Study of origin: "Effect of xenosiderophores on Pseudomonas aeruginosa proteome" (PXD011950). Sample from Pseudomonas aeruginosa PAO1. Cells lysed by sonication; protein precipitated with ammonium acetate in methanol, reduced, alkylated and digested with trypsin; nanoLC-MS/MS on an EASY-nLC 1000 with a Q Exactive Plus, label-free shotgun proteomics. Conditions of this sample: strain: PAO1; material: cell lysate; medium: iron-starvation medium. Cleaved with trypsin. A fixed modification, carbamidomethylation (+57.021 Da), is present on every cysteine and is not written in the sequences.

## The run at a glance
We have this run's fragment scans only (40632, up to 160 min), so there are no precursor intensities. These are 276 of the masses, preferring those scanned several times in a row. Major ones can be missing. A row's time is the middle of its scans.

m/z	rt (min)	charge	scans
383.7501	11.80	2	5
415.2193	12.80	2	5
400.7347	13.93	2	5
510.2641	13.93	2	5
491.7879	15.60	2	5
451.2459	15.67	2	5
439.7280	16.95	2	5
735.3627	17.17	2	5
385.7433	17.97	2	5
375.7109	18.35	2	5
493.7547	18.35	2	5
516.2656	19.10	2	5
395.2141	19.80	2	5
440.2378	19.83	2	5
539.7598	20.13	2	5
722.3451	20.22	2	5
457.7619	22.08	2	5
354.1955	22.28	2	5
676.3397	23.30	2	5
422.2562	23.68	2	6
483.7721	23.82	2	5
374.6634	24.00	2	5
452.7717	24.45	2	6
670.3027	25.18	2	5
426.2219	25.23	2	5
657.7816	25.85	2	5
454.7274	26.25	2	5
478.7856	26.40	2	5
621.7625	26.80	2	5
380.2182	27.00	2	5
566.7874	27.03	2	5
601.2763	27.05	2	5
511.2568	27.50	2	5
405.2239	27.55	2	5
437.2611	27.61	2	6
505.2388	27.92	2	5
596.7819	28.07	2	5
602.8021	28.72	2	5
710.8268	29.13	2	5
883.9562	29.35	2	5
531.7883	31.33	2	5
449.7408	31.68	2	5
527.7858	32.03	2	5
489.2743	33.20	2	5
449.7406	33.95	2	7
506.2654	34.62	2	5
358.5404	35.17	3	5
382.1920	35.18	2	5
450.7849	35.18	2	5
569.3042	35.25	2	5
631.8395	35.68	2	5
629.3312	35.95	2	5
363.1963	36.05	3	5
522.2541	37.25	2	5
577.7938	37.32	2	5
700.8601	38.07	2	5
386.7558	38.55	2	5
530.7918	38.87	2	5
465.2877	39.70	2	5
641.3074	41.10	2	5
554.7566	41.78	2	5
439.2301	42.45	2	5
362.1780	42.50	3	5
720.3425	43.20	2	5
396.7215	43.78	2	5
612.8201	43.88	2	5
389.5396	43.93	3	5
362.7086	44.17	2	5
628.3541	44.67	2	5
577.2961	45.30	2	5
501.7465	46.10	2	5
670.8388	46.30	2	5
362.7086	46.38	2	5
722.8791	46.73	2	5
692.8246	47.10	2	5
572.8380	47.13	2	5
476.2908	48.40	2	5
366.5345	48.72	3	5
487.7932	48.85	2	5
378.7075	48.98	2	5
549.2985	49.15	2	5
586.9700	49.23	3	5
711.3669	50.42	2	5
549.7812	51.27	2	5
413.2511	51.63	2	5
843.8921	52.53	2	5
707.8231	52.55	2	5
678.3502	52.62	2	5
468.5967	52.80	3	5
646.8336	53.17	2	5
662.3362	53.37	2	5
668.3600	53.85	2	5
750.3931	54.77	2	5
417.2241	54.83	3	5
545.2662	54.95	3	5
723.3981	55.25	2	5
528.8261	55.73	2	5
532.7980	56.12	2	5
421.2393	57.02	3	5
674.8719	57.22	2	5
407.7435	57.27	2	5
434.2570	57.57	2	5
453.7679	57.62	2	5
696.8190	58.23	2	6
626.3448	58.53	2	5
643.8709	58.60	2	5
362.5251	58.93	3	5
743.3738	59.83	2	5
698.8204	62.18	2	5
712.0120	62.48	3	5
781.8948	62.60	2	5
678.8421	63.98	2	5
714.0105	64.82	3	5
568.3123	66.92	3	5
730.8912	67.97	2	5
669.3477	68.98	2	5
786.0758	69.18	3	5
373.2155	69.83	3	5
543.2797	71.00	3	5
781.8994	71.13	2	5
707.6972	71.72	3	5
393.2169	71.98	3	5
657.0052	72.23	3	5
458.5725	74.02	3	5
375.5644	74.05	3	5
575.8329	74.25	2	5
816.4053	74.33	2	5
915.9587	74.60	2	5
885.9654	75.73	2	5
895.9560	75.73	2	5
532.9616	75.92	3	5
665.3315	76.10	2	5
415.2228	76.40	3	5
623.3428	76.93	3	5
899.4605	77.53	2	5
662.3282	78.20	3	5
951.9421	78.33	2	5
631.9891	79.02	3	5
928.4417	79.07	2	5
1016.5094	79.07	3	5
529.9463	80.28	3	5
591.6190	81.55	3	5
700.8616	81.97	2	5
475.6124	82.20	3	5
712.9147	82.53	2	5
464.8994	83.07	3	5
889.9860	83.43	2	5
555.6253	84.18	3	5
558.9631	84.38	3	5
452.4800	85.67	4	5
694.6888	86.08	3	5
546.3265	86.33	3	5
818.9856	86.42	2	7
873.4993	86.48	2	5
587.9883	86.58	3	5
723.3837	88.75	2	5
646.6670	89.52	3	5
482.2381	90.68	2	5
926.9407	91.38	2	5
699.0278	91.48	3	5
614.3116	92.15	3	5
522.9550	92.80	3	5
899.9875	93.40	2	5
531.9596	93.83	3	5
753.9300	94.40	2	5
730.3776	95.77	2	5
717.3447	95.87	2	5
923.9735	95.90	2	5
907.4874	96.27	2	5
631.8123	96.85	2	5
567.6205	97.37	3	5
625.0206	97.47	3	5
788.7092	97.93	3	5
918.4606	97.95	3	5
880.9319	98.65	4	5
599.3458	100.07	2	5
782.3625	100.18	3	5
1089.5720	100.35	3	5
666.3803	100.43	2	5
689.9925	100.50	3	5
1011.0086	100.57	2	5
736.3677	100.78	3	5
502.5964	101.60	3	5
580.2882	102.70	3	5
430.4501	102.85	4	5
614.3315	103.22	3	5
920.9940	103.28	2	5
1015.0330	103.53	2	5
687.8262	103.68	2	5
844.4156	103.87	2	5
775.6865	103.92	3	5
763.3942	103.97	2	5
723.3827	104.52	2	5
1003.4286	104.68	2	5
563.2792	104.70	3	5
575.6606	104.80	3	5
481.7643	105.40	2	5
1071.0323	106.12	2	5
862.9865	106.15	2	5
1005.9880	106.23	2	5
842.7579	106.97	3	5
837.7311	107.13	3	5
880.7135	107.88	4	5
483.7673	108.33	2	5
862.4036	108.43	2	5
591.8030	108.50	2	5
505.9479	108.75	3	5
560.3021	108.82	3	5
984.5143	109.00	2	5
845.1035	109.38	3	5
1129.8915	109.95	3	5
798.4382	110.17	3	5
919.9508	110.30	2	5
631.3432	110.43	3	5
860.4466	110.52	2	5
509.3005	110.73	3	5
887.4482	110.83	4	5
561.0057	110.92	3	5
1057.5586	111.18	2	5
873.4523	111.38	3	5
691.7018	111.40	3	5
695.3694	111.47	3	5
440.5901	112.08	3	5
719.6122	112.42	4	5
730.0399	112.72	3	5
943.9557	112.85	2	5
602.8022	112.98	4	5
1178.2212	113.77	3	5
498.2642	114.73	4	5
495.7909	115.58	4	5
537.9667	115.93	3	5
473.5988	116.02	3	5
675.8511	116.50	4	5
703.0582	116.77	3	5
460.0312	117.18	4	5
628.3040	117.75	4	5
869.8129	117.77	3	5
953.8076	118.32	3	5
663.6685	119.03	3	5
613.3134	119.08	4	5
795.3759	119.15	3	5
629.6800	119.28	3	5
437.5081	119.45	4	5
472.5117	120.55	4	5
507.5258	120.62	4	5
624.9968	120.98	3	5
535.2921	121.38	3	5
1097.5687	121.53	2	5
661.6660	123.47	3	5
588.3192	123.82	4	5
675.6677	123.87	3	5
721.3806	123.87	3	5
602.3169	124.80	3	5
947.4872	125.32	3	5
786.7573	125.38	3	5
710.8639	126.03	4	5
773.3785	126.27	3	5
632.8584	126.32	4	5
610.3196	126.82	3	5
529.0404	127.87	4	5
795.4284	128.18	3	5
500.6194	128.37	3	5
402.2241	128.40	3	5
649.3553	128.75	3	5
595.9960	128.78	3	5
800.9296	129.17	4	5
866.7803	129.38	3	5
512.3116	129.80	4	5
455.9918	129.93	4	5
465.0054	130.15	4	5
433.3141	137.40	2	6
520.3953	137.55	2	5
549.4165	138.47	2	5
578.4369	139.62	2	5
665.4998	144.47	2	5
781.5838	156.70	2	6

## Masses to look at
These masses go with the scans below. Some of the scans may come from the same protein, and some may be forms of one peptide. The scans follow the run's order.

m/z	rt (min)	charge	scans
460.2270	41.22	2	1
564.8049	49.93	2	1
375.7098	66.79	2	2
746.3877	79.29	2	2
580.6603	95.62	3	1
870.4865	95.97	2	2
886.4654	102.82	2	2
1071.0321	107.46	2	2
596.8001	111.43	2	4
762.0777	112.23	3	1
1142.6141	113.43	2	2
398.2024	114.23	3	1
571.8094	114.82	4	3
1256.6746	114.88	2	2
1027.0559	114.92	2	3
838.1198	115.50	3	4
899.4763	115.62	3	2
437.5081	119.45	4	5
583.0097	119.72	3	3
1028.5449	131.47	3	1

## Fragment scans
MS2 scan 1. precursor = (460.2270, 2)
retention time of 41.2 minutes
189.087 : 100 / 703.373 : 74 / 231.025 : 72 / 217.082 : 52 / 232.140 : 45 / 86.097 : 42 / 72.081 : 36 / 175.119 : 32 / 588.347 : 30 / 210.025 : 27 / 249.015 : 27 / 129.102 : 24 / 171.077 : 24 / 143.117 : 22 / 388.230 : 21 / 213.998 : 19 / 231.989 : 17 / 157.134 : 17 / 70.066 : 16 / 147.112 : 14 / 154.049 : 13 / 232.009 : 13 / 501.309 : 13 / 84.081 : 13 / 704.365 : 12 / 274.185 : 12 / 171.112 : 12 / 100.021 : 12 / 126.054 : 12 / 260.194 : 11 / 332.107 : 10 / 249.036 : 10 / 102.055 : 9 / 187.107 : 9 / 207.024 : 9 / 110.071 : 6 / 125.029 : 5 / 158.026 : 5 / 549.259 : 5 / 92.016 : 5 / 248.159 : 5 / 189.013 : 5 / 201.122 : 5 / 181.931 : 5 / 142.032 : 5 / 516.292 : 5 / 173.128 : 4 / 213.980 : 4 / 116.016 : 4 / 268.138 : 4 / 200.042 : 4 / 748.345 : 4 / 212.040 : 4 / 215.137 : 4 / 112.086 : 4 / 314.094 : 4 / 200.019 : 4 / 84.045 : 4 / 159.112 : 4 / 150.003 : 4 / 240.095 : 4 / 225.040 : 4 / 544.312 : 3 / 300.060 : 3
Sequence: SEDSLNVR (99%)
Protein: Cytochrome c-type biogenesis protein CcmE (ccmE, Q9I3N3)
Labelled peaks: 72.081: Imm-V | 84.045: Imm-E-H2O | 86.097: Imm-L/I | 102.055: Imm-E | 112.086: Imm-R-NH3 | 173.128: int(SL-CO) | 175.119: y1 | 189.087: a2 | 201.122: int(SL) | 217.082: b2 | 274.185: y2 | 314.094: b3-H2O | 332.107: b3 | 388.230: y3 | 501.309: y4 | 588.347: y5 | 703.373: y6

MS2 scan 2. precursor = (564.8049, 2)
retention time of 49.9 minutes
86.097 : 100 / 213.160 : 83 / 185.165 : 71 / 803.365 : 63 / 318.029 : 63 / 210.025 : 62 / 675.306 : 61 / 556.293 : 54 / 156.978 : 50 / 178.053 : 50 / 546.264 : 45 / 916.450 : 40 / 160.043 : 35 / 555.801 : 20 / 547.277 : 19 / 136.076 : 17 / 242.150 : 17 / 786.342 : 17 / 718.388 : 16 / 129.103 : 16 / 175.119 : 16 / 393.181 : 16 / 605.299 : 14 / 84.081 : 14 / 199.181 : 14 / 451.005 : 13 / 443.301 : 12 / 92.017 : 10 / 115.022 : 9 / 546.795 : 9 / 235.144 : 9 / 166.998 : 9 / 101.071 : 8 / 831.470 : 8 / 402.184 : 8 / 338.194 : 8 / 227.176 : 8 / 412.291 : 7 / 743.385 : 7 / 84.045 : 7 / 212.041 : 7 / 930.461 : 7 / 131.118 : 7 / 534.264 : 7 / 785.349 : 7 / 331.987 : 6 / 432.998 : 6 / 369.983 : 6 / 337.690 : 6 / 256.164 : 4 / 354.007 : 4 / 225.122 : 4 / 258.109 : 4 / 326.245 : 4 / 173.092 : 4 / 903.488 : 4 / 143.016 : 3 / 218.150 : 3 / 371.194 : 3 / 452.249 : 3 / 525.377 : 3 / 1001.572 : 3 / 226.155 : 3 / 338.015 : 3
Sequence: VLIQEGANER (99%)
Protein: Transmembrane protein (PA1825, Q9I2S0)
Labelled peaks: 84.045: Imm-E-H2O | 86.097: Imm-L/I | 101.071: Imm-Q | 175.119: y1 | 185.165: a2 | 199.181: int(LI-CO) | 213.160: b2 | 227.176: int(LI) | 242.150: int(IQ) | 258.109: int(QE) | 326.245: b3 | 371.194: int(IQE) | 393.181: y7-H2O++ | 402.184: y7++ | 546.264: y5 | 555.801: precursor-H2O++ | 556.293: precursor-NH3++ | 675.306: y6 | 785.349: y7-H2O | 786.342: y7-NH3 | 803.365: y7 | 916.450: y8

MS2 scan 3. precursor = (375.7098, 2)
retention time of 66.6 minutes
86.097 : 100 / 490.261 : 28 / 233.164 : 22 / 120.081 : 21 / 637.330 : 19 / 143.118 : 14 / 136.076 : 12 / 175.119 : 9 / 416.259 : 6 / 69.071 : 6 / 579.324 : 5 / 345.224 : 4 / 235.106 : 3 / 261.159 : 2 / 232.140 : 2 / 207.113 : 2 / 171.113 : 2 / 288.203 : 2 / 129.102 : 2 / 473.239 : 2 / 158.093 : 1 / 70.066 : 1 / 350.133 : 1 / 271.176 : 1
Sequence: none found

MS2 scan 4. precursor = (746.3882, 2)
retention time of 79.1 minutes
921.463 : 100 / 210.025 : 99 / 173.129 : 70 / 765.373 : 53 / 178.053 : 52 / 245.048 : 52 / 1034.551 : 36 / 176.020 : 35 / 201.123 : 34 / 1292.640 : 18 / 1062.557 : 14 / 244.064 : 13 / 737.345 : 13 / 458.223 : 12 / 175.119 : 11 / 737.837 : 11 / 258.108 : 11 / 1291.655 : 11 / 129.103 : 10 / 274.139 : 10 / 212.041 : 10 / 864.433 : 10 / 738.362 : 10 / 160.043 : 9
Sequence: TVADAIGVSESTVSR (90%)
Protein: Transcriptional regulator (GUL26_20085, A0A263PRW1)
Labelled peaks: 173.129: a2 | 175.119: y1 | 201.123: b2 | 258.108: int(ADA) | 458.223: b5 | 765.373: y7 | 864.433: y8 | 921.463: y9 | 1034.551: y10 | 1291.655: y13

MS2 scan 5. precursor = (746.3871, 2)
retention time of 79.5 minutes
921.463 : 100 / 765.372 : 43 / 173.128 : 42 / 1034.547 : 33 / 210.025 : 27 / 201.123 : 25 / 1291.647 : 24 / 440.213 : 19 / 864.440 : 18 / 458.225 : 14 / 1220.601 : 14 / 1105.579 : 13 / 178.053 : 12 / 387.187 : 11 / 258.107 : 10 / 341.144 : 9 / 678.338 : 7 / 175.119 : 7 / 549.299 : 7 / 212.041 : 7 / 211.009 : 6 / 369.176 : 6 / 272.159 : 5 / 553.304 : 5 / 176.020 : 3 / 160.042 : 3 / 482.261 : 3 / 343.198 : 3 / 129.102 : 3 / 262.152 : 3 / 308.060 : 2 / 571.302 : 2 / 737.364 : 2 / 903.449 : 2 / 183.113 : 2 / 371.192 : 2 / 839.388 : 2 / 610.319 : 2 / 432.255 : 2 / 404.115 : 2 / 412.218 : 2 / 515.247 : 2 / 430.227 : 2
Same precursor as scan 4 and at about the same time. Shared peaks include scan 4's b2, b5, y1, y7, y8, y9, y10 and y13.
Sequence: TVADAIGVSESTVSR (99%)
Protein: Transcriptional regulator (GUL26_20085, A0A263PRW1)
Labelled peaks: 173.128: a2 | 175.119: y1 | 183.113: b2-H2O | 201.123: b2 | 258.107: int(ADA) | 262.152: y2 | 272.159: b3 | 369.176: b4-H2O | 371.192: int(ADAI) | 387.187: b4 | 430.227: a5 | 440.213: b5-H2O | 458.225: b5 | 549.299: y5 | 571.302: b6 | 610.319: b7-H2O | 678.338: y6 | 765.372: y7 | 864.440: y8 | 903.449: y9-H2O | 921.463: y9 | 1034.547: y10 | 1105.579: y11 | 1220.601: y12 | 1291.647: y13

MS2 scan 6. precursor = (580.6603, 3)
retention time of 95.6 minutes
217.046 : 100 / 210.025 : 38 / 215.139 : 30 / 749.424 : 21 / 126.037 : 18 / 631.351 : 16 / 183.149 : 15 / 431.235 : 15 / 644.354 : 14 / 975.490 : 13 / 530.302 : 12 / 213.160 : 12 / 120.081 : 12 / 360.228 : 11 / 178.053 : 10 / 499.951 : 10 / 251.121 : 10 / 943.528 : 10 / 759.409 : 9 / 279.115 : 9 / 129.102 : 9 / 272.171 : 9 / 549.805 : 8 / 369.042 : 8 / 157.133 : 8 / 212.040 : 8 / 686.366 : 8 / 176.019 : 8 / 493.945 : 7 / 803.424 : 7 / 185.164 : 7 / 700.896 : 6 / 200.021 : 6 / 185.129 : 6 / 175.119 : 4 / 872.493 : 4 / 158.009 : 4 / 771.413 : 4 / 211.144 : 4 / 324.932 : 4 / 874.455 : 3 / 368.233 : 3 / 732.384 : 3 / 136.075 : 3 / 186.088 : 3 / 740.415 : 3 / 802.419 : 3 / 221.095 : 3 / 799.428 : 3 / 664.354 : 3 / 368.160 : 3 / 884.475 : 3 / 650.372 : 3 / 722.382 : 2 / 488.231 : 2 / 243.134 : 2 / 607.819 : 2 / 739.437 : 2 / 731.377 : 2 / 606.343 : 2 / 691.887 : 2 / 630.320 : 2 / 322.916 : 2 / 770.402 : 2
Sequence: EIPLTDKALQTVAQGR (99%)
Protein: Phospho-2-dehydro-3-deoxyheptonate aldolase (PA1750, Q9I2Y7)
Labelled peaks: 175.119: y1 | 215.139: a2 | 243.134: b2 | 431.235: y4 | 499.951: y14+++ | 530.302: y5 | 631.351: y6 | 644.354: y12++ | 691.887: y13-H2O++ | 700.896: y13++ | 740.415: y14-H2O++ | 749.424: y14++ | 759.409: y7 | 872.493: y8 | 943.528: y9

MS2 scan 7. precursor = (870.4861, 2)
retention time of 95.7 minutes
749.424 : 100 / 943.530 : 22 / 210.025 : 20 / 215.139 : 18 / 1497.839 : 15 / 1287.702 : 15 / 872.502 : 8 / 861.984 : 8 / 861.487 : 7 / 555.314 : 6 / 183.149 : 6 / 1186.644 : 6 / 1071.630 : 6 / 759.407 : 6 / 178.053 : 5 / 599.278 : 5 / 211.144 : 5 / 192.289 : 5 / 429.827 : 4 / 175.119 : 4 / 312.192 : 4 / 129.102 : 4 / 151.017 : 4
Same neutral mass as scan 6, at another charge and at about the same time. The peaks in common include scan 6's y1, y7, y8, y9 and y14++.
Sequence: EIPLTDKALQTVAQGR (99%)
Protein: Phospho-2-dehydro-3-deoxyheptonate aldolase (PA1750, Q9I2Y7)
Labelled peaks: 175.119: y1 | 183.149: int(IP-CO) | 211.144: int(IP) | 215.139: a2 | 312.192: a3 | 555.314: b10++ | 749.424: y14++ | 759.407: y7 | 861.487: precursor-H2O++ | 861.984: precursor-H2O++ isotope | 872.502: y8 | 943.530: y9 | 1071.630: y10 | 1186.644: y11 | 1287.702: y12 | 1497.839: y14

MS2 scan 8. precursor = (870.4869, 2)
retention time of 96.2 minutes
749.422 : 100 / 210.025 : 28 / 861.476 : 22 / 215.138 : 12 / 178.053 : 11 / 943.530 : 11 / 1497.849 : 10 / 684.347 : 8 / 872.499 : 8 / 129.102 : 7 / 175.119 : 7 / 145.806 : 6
Same neutral mass as scan 6, at another charge. Recurring here: scan 6's y1, y8, y9 and y14++.
Sequence: EIPLTDKALQTVAQGR (90%)
Protein: Phospho-2-dehydro-3-deoxyheptonate aldolase (PA1750, Q9I2Y7)
Labelled peaks: 175.119: y1 | 215.138: a2 | 749.422: y14++ | 861.476: precursor-H2O++ | 872.499: y8 | 943.530: y9 | 1497.849: y14

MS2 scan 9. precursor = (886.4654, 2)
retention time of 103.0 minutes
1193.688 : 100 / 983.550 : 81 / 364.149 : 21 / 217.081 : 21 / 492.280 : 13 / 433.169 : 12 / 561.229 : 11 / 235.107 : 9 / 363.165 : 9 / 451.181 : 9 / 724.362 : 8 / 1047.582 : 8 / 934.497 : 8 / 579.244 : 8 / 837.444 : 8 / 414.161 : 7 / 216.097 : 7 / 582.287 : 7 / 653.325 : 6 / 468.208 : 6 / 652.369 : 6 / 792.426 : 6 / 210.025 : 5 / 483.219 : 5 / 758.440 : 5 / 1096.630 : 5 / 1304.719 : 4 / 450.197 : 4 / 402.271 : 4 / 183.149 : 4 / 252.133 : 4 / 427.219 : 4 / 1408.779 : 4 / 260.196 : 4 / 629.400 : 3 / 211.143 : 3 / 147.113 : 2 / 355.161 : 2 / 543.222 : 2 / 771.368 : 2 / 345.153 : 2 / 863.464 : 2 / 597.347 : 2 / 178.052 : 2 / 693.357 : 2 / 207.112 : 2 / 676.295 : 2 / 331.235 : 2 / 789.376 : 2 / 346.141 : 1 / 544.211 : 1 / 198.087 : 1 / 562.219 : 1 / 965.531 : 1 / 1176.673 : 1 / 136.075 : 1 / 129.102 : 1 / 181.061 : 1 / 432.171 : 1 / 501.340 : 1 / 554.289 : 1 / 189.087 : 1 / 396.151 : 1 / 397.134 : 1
Sequence: TDFSQPLPGAEQVAALK (99%)
Protein: Putative aliphatic sulfonates-binding protein (PA3449, Q9HYF7)
Labelled peaks: 129.102: y1-H2O | 147.113: y1 | 183.149: int(PL-CO) | 189.087: a2 | 198.087: int(SQ-H2O) | 207.112: int(FS-CO) | 211.143: int(PL) | 216.097: int(SQ) | 217.081: b2 | 235.107: int(FS) | 260.196: y2 | 331.235: y3 | 345.153: int(FSQ-H2O) | 346.141: b3-H2O | 355.161: int(PGAE) | 363.165: int(FSQ) | 364.149: b3 | 402.271: y4 | 433.169: b4-H2O | 451.181: b4 | 483.219: int(PGAEQ) | 492.280: y10++ | 501.340: y5 | 561.229: b5-H2O | 562.219: b5-NH3 | 579.244: b5 | 582.287: int(PGAEQV) | 597.347: y12++ | 629.400: y6 | 652.369: y13-H2O++ | 676.295: b6 | 758.440: y7 | 771.368: b7-H2O | 789.376: b7 | 965.531: y10-H2O | 983.550: y10 | 1096.630: y11 | 1176.673: y12-NH3 | 1193.688: y12 | 1304.719: y13-NH3 | 1408.779: y14

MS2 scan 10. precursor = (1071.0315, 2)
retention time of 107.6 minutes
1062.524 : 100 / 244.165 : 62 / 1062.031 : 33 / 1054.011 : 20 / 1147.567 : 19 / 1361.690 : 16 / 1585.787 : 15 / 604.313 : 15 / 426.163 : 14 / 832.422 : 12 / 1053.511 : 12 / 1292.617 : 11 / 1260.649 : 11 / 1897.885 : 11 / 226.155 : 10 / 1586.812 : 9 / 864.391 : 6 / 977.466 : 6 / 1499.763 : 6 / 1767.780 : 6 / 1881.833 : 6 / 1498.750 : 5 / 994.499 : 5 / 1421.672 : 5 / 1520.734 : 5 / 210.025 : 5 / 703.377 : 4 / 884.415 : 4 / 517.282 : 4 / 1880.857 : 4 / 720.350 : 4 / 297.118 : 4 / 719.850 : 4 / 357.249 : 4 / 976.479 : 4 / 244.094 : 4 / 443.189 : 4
Sequence: QAGGEISHTISEVEVSCLPK (99%)
Protein: Large ribosomal subunit protein bL25 (rplY, Q9HVC4)
Labelled peaks: 226.155: y2-H2O | 244.094: int(GGE) | 244.165: y2 | 297.118: b4-NH3 | 357.249: y3 | 426.163: b5-NH3 | 443.189: b5 | 517.282: y4 | 604.313: y5 | 703.377: y6 | 719.850: b14++ | 720.350: b14++ isotope | 832.422: y7 | 864.391: b9-NH3 | 976.479: b10-H2O | 977.466: b10-NH3 | 994.499: b10 | 1062.031: precursor-H2O++ | 1062.524: precursor-NH3++ | 1147.567: y10 | 1260.649: y11 | 1292.617: b13-NH3 | 1361.690: y12 | 1421.672: b14-NH3 | 1498.750: y13 | 1499.763: y13 isotope | 1520.734: b15-NH3 | 1585.787: y14 | 1767.780: b17-NH3 | 1880.857: b18-NH3 | 1897.885: b18

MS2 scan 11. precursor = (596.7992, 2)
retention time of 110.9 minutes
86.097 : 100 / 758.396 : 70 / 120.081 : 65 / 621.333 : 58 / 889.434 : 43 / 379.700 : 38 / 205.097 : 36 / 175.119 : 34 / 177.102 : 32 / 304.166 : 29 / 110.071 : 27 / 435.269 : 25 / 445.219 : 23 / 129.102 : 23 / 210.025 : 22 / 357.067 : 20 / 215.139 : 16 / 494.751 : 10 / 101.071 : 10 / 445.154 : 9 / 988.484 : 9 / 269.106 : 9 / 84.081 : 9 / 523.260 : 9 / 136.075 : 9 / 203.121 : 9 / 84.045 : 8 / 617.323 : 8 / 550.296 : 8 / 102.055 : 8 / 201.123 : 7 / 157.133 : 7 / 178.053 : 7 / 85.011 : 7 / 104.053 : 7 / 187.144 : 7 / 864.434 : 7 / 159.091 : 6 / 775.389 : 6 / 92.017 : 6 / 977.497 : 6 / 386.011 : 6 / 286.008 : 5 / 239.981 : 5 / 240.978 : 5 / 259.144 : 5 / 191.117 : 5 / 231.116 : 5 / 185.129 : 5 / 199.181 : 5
Sequence: GFVMHADFLR (99%)
Protein: Large ribosomal subunit protein bL25 (rplY, Q9HVC4)
Labelled peaks: 86.097: Imm-L/I | 104.053: Imm-M | 110.071: Imm-H | 120.081: Imm-F | 175.119: y1 | 177.102: a2 | 203.121: int(VM-CO) | 205.097: b2 | 231.116: int(VM) | 269.106: int(MH) | 304.166: b3 | 379.700: y6++ | 435.269: y3 | 445.219: y7++ | 494.751: y8++ | 550.296: y4 | 621.333: y5 | 758.396: y6 | 889.434: y7 | 988.484: y8

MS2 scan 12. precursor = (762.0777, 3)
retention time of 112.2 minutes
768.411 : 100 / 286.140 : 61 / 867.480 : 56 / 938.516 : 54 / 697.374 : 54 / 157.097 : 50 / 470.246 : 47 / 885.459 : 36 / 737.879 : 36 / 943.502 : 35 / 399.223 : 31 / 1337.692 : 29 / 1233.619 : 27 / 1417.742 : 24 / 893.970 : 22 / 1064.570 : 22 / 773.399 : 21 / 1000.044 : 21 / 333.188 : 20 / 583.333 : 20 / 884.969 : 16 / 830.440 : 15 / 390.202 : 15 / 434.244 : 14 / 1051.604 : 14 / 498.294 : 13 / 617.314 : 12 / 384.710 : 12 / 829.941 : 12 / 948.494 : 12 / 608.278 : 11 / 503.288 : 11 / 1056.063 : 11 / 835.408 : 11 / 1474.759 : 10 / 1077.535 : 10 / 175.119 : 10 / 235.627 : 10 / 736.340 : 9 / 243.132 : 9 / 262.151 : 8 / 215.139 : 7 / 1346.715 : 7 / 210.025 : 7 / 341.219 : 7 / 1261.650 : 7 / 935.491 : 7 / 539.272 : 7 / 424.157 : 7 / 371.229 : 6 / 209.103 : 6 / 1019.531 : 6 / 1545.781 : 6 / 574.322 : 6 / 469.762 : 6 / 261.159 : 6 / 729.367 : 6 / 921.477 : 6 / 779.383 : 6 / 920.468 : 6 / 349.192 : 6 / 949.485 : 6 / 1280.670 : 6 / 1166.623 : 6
Sequence: GVELVQLAHGNDLAVANIHASR (99%)
Protein: Large ribosomal subunit protein bL25 (rplY, Q9HVC4)
Labelled peaks: 157.097: b2 | 175.119: y1 | 209.103: int(AH) | 215.139: int(EL-CO) | 235.627: y4++ | 243.132: int(EL) | 262.151: y2 | 286.140: b3 | 333.188: y3 | 341.219: int(LVQ) | 349.192: y6++ | 371.229: a4 | 384.710: y7++ | 399.223: b4 | 424.157: int(HGND) | 434.244: y8++ | 469.762: y9++ | 470.246: y4 | 498.294: b5 | 583.333: y5 | 617.314: b12++ | 697.374: y6 | 729.367: y14-NH3++ | 737.879: y14++ | 768.411: y7 | 773.399: y15++ | 829.941: y16++ | 830.440: y16++ isotope | 867.480: y8 | 884.969: y17-H2O++ | 885.459: y17-NH3++ | 893.970: y17++ | 938.516: y9 | 943.502: y18++ | 1000.044: y19++ | 1051.604: y10 | 1056.063: y20-NH3++ | 1064.570: y20++ | 1166.623: y11 | 1233.619: b12 | 1280.670: y12 | 1337.692: y13 | 1346.715: b13 | 1417.742: b14 | 1474.759: y14 | 1545.781: y15

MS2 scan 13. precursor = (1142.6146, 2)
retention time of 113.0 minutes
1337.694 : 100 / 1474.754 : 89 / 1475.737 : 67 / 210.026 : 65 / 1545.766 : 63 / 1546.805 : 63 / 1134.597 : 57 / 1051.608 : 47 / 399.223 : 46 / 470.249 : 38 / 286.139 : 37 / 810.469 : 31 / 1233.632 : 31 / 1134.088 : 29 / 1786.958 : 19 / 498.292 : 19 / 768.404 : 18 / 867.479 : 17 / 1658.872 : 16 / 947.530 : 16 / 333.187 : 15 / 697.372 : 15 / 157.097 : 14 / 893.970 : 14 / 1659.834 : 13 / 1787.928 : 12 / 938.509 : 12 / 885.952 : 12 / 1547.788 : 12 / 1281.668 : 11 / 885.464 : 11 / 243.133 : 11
The same neutral mass as scan 12, at another charge. The peaks in common include scan 12's y7, y8, y9, y10, y13, y14, y15 and y17++.
Sequence: GVELVQLAHGNDLAVANIHASR (99%)
Protein: Large ribosomal subunit protein bL25 (rplY, Q9HVC4)
Labelled peaks: 157.097: b2 | 243.133: int(EL) | 286.139: b3 | 333.187: y3 | 399.223: b4 | 470.249: y4 | 498.292: b5 | 697.372: y6 | 768.404: y7 | 810.469: b8 | 867.479: y8 | 885.464: y17-NH3++ | 893.970: y17++ | 938.509: y9 | 947.530: b9 | 1051.608: y10 | 1134.088: precursor-NH3++ | 1134.597: precursor-NH3++ isotope | 1233.632: b12 | 1337.694: y13 | 1474.754: y14 | 1545.766: y15 | 1658.872: y16 | 1786.958: y17

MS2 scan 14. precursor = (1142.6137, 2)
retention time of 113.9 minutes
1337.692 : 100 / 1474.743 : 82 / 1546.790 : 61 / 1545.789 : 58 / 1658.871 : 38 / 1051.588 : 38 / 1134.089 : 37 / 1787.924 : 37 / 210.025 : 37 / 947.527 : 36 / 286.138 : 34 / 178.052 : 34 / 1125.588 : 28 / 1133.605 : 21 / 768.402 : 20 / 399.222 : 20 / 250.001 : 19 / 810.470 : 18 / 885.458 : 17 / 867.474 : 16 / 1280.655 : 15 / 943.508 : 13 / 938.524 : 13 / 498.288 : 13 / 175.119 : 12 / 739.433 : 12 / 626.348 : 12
Same neutral mass as scan 12, at another charge, but 2 min later. The peaks in common include that scan's y8, y9, y10, y12, y13, y14, y15 and y18++.
Sequence: GVELVQLAHGNDLAVANIHASR (99%)
Protein: Large ribosomal subunit protein bL25 (rplY, Q9HVC4)
Labelled peaks: 175.119: y1 | 286.138: b3 | 399.222: b4 | 498.288: b5 | 626.348: b6 | 739.433: b7 | 768.402: y7 | 810.470: b8 | 867.474: y8 | 885.458: y17-NH3++ | 938.524: y9 | 943.508: y18++ | 947.527: b9 | 1051.588: y10 | 1133.605: precursor-H2O++ | 1134.089: precursor-NH3++ | 1280.655: y12 | 1337.692: y13 | 1474.743: y14 | 1545.789: y15 | 1546.790: y15 isotope | 1658.871: y16

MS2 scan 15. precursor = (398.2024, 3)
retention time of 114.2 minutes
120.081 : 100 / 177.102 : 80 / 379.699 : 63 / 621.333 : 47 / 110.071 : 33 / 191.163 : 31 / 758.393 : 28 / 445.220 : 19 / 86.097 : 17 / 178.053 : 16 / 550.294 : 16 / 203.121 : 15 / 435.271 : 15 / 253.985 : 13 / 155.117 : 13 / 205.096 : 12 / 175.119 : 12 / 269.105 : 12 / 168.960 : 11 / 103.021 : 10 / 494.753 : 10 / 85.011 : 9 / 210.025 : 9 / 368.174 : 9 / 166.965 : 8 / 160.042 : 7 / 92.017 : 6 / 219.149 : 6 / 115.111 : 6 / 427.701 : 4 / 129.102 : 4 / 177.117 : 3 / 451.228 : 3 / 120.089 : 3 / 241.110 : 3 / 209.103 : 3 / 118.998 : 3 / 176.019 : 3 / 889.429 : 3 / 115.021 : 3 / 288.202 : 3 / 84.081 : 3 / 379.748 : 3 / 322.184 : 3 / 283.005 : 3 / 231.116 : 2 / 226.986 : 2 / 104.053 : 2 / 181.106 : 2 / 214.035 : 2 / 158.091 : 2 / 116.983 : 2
Same neutral mass as scan 11, at another charge, but 3 min later. Shared peaks include scan 11's y3, y4, y5, y6, y6++, y7, y7++ and y8++.
Sequence: GFVMHADFLR (99%)
Protein: Large ribosomal subunit protein bL25 (rplY, Q9HVC4)
Labelled peaks: 86.097: Imm-L/I | 104.053: Imm-M | 110.071: Imm-H | 120.081: Imm-F | 158.091: y1-NH3 | 175.119: y1 | 177.102: a2 | 181.106: int(HA-CO) | 203.121: int(VM-CO) | 205.096: b2 | 209.103: int(HA) | 231.116: int(VM) | 241.110: int(MH-CO) | 269.105: int(MH) | 288.202: y2 | 368.174: int(VMH) | 379.699: y6++ | 435.271: y3 | 445.220: y7++ | 494.753: y8++ | 550.294: y4 | 621.333: y5 | 758.393: y6 | 889.429: y7

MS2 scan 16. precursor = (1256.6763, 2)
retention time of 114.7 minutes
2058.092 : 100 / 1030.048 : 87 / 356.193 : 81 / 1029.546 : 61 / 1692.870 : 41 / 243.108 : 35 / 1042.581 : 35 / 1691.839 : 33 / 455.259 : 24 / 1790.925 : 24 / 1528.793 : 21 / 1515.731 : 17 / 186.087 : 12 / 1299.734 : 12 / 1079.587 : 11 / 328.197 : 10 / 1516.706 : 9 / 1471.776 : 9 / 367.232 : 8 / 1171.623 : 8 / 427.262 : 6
Sequence: NAGLVPAVVYGGDKEPQSVTLELR (90%)
Protein: Large ribosomal subunit protein bL25 (rplY, Q9HVC4)
Labelled peaks: 186.087: b2 | 243.108: b3 | 328.197: a4 | 356.193: b4 | 367.232: int(GLVP) | 455.259: b5 | 1029.546: y19++ | 1030.048: y19++ isotope | 1042.581: y9 | 1171.623: y10 | 1299.734: y11 | 1471.776: y13 | 1528.793: y14 | 1691.839: y15 | 1790.925: y16 | 2058.092: y19

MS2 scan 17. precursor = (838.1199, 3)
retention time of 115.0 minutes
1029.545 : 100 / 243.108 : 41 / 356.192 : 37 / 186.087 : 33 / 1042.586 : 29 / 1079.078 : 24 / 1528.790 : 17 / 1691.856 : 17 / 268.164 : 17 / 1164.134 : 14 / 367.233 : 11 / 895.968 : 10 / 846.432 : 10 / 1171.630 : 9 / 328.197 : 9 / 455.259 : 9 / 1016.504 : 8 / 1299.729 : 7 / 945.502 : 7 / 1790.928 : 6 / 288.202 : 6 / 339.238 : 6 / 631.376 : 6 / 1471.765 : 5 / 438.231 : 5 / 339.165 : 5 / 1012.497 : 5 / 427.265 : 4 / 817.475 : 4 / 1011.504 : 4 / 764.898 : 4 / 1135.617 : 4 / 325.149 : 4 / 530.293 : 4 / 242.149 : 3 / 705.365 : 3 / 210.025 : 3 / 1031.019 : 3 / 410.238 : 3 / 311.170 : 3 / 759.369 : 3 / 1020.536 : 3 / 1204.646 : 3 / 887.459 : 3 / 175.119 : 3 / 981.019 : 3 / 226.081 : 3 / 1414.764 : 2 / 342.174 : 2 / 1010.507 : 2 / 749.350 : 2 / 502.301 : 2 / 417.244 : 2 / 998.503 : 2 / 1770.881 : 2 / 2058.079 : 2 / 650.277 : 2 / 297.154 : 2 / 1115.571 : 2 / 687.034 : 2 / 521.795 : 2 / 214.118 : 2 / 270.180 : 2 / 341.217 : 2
Same neutral mass as scan 16, in a different charge state and at about the same time. Shared peaks include that scan's y10, y11, y13, y14, y15, y16, y19 and y19++.
Sequence: NAGLVPAVVYGGDKEPQSVTLELR (99%)
Protein: Large ribosomal subunit protein bL25 (rplY, Q9HVC4)
Labelled peaks: 175.119: y1 | 186.087: b2 | 226.081: b3-NH3 | 242.149: int(AGL) | 243.108: b3 | 268.164: int(VPA) | 270.180: int(GLV) | 288.202: y2 | 328.197: a4 | 339.165: b4-NH3 | 341.217: int(AGLV) | 356.192: b4 | 367.233: int(GLVP) | 417.244: y3 | 427.265: a5 | 438.231: b5-NH3 | 455.259: b5 | 521.795: y9++ | 530.293: int(PAVVY) | 631.376: y5 | 764.898: y14++ | 817.475: y7 | 846.432: y15++ | 887.459: y16-NH3++ | 895.968: y16++ | 945.502: y17++ | 981.019: y18++ | 1020.536: y19-H2O++ | 1029.545: y19++ | 1042.586: y9 | 1079.078: y20++ | 1135.617: y21++ | 1164.134: y22++ | 1171.630: y10 | 1299.729: y11 | 1471.765: y13 | 1528.790: y14 | 1691.856: y15 | 1790.928: y16 | 2058.079: y19

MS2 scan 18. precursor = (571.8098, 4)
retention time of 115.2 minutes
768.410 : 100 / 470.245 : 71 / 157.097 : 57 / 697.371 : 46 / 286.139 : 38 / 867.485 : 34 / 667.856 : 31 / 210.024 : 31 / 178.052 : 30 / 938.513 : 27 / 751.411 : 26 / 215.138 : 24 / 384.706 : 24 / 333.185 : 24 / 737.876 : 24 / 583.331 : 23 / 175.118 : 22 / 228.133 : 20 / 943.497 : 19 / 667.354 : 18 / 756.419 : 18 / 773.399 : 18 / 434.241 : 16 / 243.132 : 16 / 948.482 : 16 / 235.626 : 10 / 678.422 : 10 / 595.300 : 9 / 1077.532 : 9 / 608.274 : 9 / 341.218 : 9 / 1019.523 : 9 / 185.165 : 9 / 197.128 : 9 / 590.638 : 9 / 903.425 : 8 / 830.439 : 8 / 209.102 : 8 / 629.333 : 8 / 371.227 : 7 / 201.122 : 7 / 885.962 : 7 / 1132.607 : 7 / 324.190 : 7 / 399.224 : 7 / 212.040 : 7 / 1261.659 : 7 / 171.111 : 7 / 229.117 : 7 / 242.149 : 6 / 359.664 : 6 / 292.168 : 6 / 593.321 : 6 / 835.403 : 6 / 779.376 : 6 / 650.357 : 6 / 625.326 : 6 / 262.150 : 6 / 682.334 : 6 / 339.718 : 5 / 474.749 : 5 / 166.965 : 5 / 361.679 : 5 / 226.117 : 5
The same neutral mass as scan 12, in a different charge state, but 3 min later. Shared peaks include scan 12's y7, y7++, y8, y8++, y9, y14++, y15++ and y18++.
Sequence: GVELVQLAHGNDLAVANIHASR (99%)
Protein: Large ribosomal subunit protein bL25 (rplY, Q9HVC4)
Labelled peaks: 157.097: b2 | 171.111: int(AV) | 175.118: y1 | 201.122: int(VE-CO) | 209.102: int(AH) | 215.138: int(EL-CO) | 228.133: int(VQ) | 229.117: int(VE) | 235.626: y4++ | 242.149: int(QL) | 243.132: int(EL) | 262.150: y2 | 286.139: b3 | 292.168: y5++ | 333.185: y3 | 341.218: int(LVQ) | 371.227: a4 | 384.706: y7++ | 399.224: b4 | 434.241: y8++ | 470.245: y4 | 583.331: y5 | 629.333: y18+++ | 697.371: y6 | 737.876: y14++ | 768.410: y7 | 773.399: y15++ | 867.485: y8 | 938.513: y9 | 943.497: y18++

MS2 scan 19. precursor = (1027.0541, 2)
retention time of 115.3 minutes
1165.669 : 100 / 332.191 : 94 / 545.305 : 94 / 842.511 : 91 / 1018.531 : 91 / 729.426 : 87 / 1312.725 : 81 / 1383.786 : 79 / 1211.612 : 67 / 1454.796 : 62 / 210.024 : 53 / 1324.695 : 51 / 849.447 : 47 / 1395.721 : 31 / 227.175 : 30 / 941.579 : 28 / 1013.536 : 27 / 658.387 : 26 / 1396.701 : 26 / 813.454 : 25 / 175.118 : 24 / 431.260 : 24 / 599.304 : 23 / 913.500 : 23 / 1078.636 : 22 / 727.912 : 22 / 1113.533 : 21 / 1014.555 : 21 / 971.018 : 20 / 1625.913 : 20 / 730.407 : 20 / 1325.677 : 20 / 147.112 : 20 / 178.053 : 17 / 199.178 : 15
Sequence: LLENEAAFSHVIALNVGGAK (99%)
Protein: Large ribosomal subunit protein bL25 (rplY, Q9HVC4)
Labelled peaks: 147.112: y1 | 199.178: a2 | 227.175: b2 | 332.191: y4 | 431.260: y5 | 545.305: y6 | 599.304: b5 | 658.387: y7 | 727.912: y15++ | 729.426: y8 | 842.511: y9 | 849.447: y17++ | 941.579: y10 | 1018.531: precursor-NH3++ | 1078.636: y11 | 1165.669: y12 | 1211.612: b11 | 1312.725: y13 | 1324.695: b12 | 1383.786: y14 | 1395.721: b13 | 1454.796: y15

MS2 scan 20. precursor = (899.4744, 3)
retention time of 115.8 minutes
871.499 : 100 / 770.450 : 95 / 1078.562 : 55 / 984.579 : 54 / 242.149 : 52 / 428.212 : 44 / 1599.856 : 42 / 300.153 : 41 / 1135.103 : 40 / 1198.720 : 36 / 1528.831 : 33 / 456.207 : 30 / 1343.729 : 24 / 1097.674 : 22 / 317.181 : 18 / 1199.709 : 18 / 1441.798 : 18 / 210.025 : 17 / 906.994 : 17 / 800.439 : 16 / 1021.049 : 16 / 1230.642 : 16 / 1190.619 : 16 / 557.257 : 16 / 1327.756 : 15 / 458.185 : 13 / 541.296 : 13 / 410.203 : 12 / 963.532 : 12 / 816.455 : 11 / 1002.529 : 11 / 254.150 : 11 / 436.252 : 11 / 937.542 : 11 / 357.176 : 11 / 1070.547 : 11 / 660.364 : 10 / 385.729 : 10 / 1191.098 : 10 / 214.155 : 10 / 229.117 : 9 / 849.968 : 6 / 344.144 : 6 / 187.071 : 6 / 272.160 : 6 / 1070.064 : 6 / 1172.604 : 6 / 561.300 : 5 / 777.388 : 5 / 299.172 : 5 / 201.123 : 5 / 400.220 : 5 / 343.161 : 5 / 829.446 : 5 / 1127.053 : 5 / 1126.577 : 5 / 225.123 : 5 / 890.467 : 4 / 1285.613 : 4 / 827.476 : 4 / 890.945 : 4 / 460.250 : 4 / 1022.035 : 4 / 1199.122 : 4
Sequence: ADLQIDDLNVASNETLITPEQLKR (99%)
Protein: Phospho-2-dehydro-3-deoxyheptonate aldolase (PA1750, Q9I2Y7)
Labelled peaks: 187.071: b2 | 201.123: int(DL-CO) | 214.155: int(LQ-CO) | 229.117: int(DL) | 242.149: int(LQ) | 272.160: a3 | 300.153: b3 | 343.161: int(DLN) | 344.144: int(IDD) | 357.176: int(DLQ) | 385.729: y6++ | 400.220: a4 | 410.203: b4-H2O | 428.212: b4 | 436.252: y7++ | 456.207: int(TPEQ) | 458.185: int(DDLN) | 541.296: b5 | 770.450: y6 | 800.439: y14++ | 849.968: y15++ | 871.499: y7 | 906.994: y16++ | 963.532: y17++ | 984.579: y8 | 1021.049: y18++ | 1078.562: y19++ | 1097.674: y9 | 1126.577: y20-NH3++ | 1135.103: y20++ | 1190.619: y21-NH3++ | 1198.720: y10 | 1199.122: y21++ | 1327.756: y11 | 1441.798: y12 | 1528.831: y13 | 1599.856: y14

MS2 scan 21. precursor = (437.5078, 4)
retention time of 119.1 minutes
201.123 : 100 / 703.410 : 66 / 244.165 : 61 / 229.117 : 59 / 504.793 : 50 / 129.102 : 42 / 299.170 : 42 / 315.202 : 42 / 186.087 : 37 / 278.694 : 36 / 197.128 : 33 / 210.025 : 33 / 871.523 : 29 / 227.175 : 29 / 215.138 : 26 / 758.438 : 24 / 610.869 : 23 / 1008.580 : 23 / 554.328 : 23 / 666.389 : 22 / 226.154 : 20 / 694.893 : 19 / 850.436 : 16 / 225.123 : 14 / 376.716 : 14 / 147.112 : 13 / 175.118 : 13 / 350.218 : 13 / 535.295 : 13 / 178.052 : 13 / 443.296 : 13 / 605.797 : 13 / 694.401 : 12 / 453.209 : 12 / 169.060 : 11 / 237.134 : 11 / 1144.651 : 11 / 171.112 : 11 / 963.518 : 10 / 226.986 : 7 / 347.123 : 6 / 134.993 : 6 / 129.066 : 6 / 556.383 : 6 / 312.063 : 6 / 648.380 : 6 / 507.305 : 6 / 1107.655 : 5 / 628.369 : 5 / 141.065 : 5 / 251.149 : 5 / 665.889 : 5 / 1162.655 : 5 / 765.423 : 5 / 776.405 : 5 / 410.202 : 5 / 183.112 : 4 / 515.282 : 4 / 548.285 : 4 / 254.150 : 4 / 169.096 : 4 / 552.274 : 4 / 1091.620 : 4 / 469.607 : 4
Sequence: VELGQIVHLSDLKAPK (99%)
Protein: Large ribosomal subunit protein bL25 (rplY, Q9HVC4)
Labelled peaks: 129.102: y1-H2O | 147.112: y1 | 169.096: int(AP) | 171.112: int(LG) | 186.087: int(GQ) | 201.123: a2 | 226.154: y2-H2O | 229.117: b2 | 237.134: int(VH) | 244.165: y2 | 251.149: int(HL) | 278.694: y5++ | 299.170: int(LGQ) | 315.202: y3 | 350.218: int(IVH) | 443.296: y4 | 453.209: int(HLSD) | 504.793: y9++ | 554.328: y10++ | 556.383: y5 | 610.869: y11++ | 665.889: y12-H2O++ | 666.389: y12-NH3++ | 694.401: y13-H2O++ | 694.893: y13-NH3++ | 703.410: y13++ | 758.438: y7 | 871.523: y8 | 1008.580: y9 | 1107.655: y10

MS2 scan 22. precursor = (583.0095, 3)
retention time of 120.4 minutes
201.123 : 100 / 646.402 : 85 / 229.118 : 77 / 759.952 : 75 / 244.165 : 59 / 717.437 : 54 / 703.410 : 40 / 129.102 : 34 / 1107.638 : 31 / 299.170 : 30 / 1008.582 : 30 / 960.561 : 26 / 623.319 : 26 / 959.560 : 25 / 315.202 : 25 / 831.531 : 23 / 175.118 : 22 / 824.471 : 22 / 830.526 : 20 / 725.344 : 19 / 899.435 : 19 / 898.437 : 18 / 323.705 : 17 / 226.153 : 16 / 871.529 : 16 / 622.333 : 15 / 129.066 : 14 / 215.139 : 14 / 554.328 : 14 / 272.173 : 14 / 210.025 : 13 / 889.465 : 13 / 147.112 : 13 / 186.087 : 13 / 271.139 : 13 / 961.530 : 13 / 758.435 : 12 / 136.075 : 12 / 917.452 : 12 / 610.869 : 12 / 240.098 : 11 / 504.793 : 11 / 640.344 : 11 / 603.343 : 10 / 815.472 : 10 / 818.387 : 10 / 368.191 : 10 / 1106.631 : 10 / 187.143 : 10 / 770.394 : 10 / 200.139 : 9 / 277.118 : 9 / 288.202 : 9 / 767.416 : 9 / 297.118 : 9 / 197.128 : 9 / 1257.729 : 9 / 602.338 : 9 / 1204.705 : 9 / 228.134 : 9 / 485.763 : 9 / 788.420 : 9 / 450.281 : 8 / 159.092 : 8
Same neutral mass as scan 21, at another charge. Shared peaks include scan 21's y7, y8, y9, y9++, y10, y10++, y11++ and y13++.
Sequence: VELGQIVHLSDLKAPK (99%)
Protein: Large ribosomal subunit protein bL25 (rplY, Q9HVC4)
Labelled peaks: 129.102: y1-H2O | 147.112: y1 | 186.087: int(GQ) | 200.139: int(KA) | 201.123: a2 | 226.153: y2-H2O | 229.118: b2 | 244.165: y2 | 299.170: int(LGQ) | 315.202: y3 | 504.793: y9++ | 554.328: y10++ | 610.869: y11++ | 703.410: y13++ | 758.435: y7 | 759.952: y14++ | 815.472: y15-H2O++ | 824.471: y15++ | 871.529: y8 | 1008.582: y9 | 1107.638: y10

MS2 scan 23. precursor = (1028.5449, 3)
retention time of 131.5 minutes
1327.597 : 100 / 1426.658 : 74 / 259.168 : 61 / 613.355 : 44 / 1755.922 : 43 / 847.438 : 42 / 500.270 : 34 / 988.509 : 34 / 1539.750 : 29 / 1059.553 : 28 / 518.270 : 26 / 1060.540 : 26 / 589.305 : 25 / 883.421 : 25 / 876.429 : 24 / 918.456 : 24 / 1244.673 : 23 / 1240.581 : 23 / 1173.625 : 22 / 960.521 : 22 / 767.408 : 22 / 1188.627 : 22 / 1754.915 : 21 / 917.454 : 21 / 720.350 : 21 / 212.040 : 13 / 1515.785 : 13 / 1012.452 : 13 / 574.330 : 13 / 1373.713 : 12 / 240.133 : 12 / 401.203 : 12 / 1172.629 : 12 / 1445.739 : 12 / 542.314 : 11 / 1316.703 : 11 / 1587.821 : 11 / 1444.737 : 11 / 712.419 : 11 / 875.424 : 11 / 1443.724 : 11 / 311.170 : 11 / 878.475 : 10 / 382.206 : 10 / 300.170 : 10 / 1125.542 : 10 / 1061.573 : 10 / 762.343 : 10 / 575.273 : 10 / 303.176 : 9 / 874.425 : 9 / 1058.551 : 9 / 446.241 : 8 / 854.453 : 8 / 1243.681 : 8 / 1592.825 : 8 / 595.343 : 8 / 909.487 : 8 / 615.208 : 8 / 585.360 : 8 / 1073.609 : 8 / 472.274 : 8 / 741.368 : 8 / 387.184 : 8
Sequence: GLPTATEALDPISPQYLQDLISWSAIGAR (90%)
Protein: Phospho-2-dehydro-3-deoxyheptonate aldolase (PA1750, Q9I2Y7)
Labelled peaks: 303.176: y3 | 574.330: y6 | 741.368: b8 | 847.438: y8 | 854.453: b9 | 909.487: y16++ | 960.521: y9 | 1073.609: y10 | 1188.627: y11 | 1316.703: y12 | 1592.825: y14

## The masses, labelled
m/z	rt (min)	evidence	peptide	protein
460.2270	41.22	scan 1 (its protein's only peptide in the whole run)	SEDSLNVR	ccmE (rests on one peptide)
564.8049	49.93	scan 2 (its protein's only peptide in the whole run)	VLIQEGANER	Transmembrane protein (Q9I2S0) (rests on one peptide)
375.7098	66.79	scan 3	unknown	-
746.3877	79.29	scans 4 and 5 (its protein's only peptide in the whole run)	TVADAIGVSESTVSR	Transcriptional regulator (A0A263PRW1) (rests on one peptide)
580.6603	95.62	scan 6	EIPLTDKALQTVAQGR	Phospho-2-dehydro-3-deoxyheptonate aldolase (Q9I2Y7)
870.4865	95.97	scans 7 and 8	EIPLTDKALQTVAQGR	Phospho-2-dehydro-3-deoxyheptonate aldolase (Q9I2Y7)
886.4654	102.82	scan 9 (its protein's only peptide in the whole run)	TDFSQPLPGAEQVAALK	Putative aliphatic sulfonates-binding protein (Q9HYF7) (rests on one peptide)
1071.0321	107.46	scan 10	QAGGEISHTISEVEVSCLPK	rplY
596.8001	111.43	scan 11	GFVMHADFLR	rplY
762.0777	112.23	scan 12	GVELVQLAHGNDLAVANIHASR	rplY
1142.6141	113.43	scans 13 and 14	GVELVQLAHGNDLAVANIHASR	rplY
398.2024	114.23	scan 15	GFVMHADFLR	rplY
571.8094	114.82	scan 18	GVELVQLAHGNDLAVANIHASR	rplY
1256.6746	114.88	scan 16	NAGLVPAVVYGGDKEPQSVTLELR	rplY
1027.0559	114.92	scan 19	LLENEAAFSHVIALNVGGAK	rplY
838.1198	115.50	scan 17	NAGLVPAVVYGGDKEPQSVTLELR	rplY
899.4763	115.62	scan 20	ADLQIDDLNVASNETLITPEQLKR	Phospho-2-dehydro-3-deoxyheptonate aldolase (Q9I2Y7)
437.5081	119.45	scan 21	VELGQIVHLSDLKAPK	rplY
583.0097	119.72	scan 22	VELGQIVHLSDLKAPK	rplY
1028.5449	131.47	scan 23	GLPTATEALDPISPQYLQDLISWSAIGAR	Phospho-2-dehydro-3-deoxyheptonate aldolase (Q9I2Y7)

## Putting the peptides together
- Scans 6, 7, 8, 20 and 23: 3 peptides of Phospho-2-dehydro-3-deoxyheptonate aldolase (PA1750, Q9I2Y7). These scans cover residues 2-41 and 138-166 of its 358 residues.
- Scans 10, 11, 12, 13, 14, 15, 16, 17, 18, 19, 21 and 22: 6 peptides of Large ribosomal subunit protein bL25 (rplY, Q9HVC4). These scans cover residues 25-48, 53-72, 87-96, 122-141 and 154-191 of its 204 residues.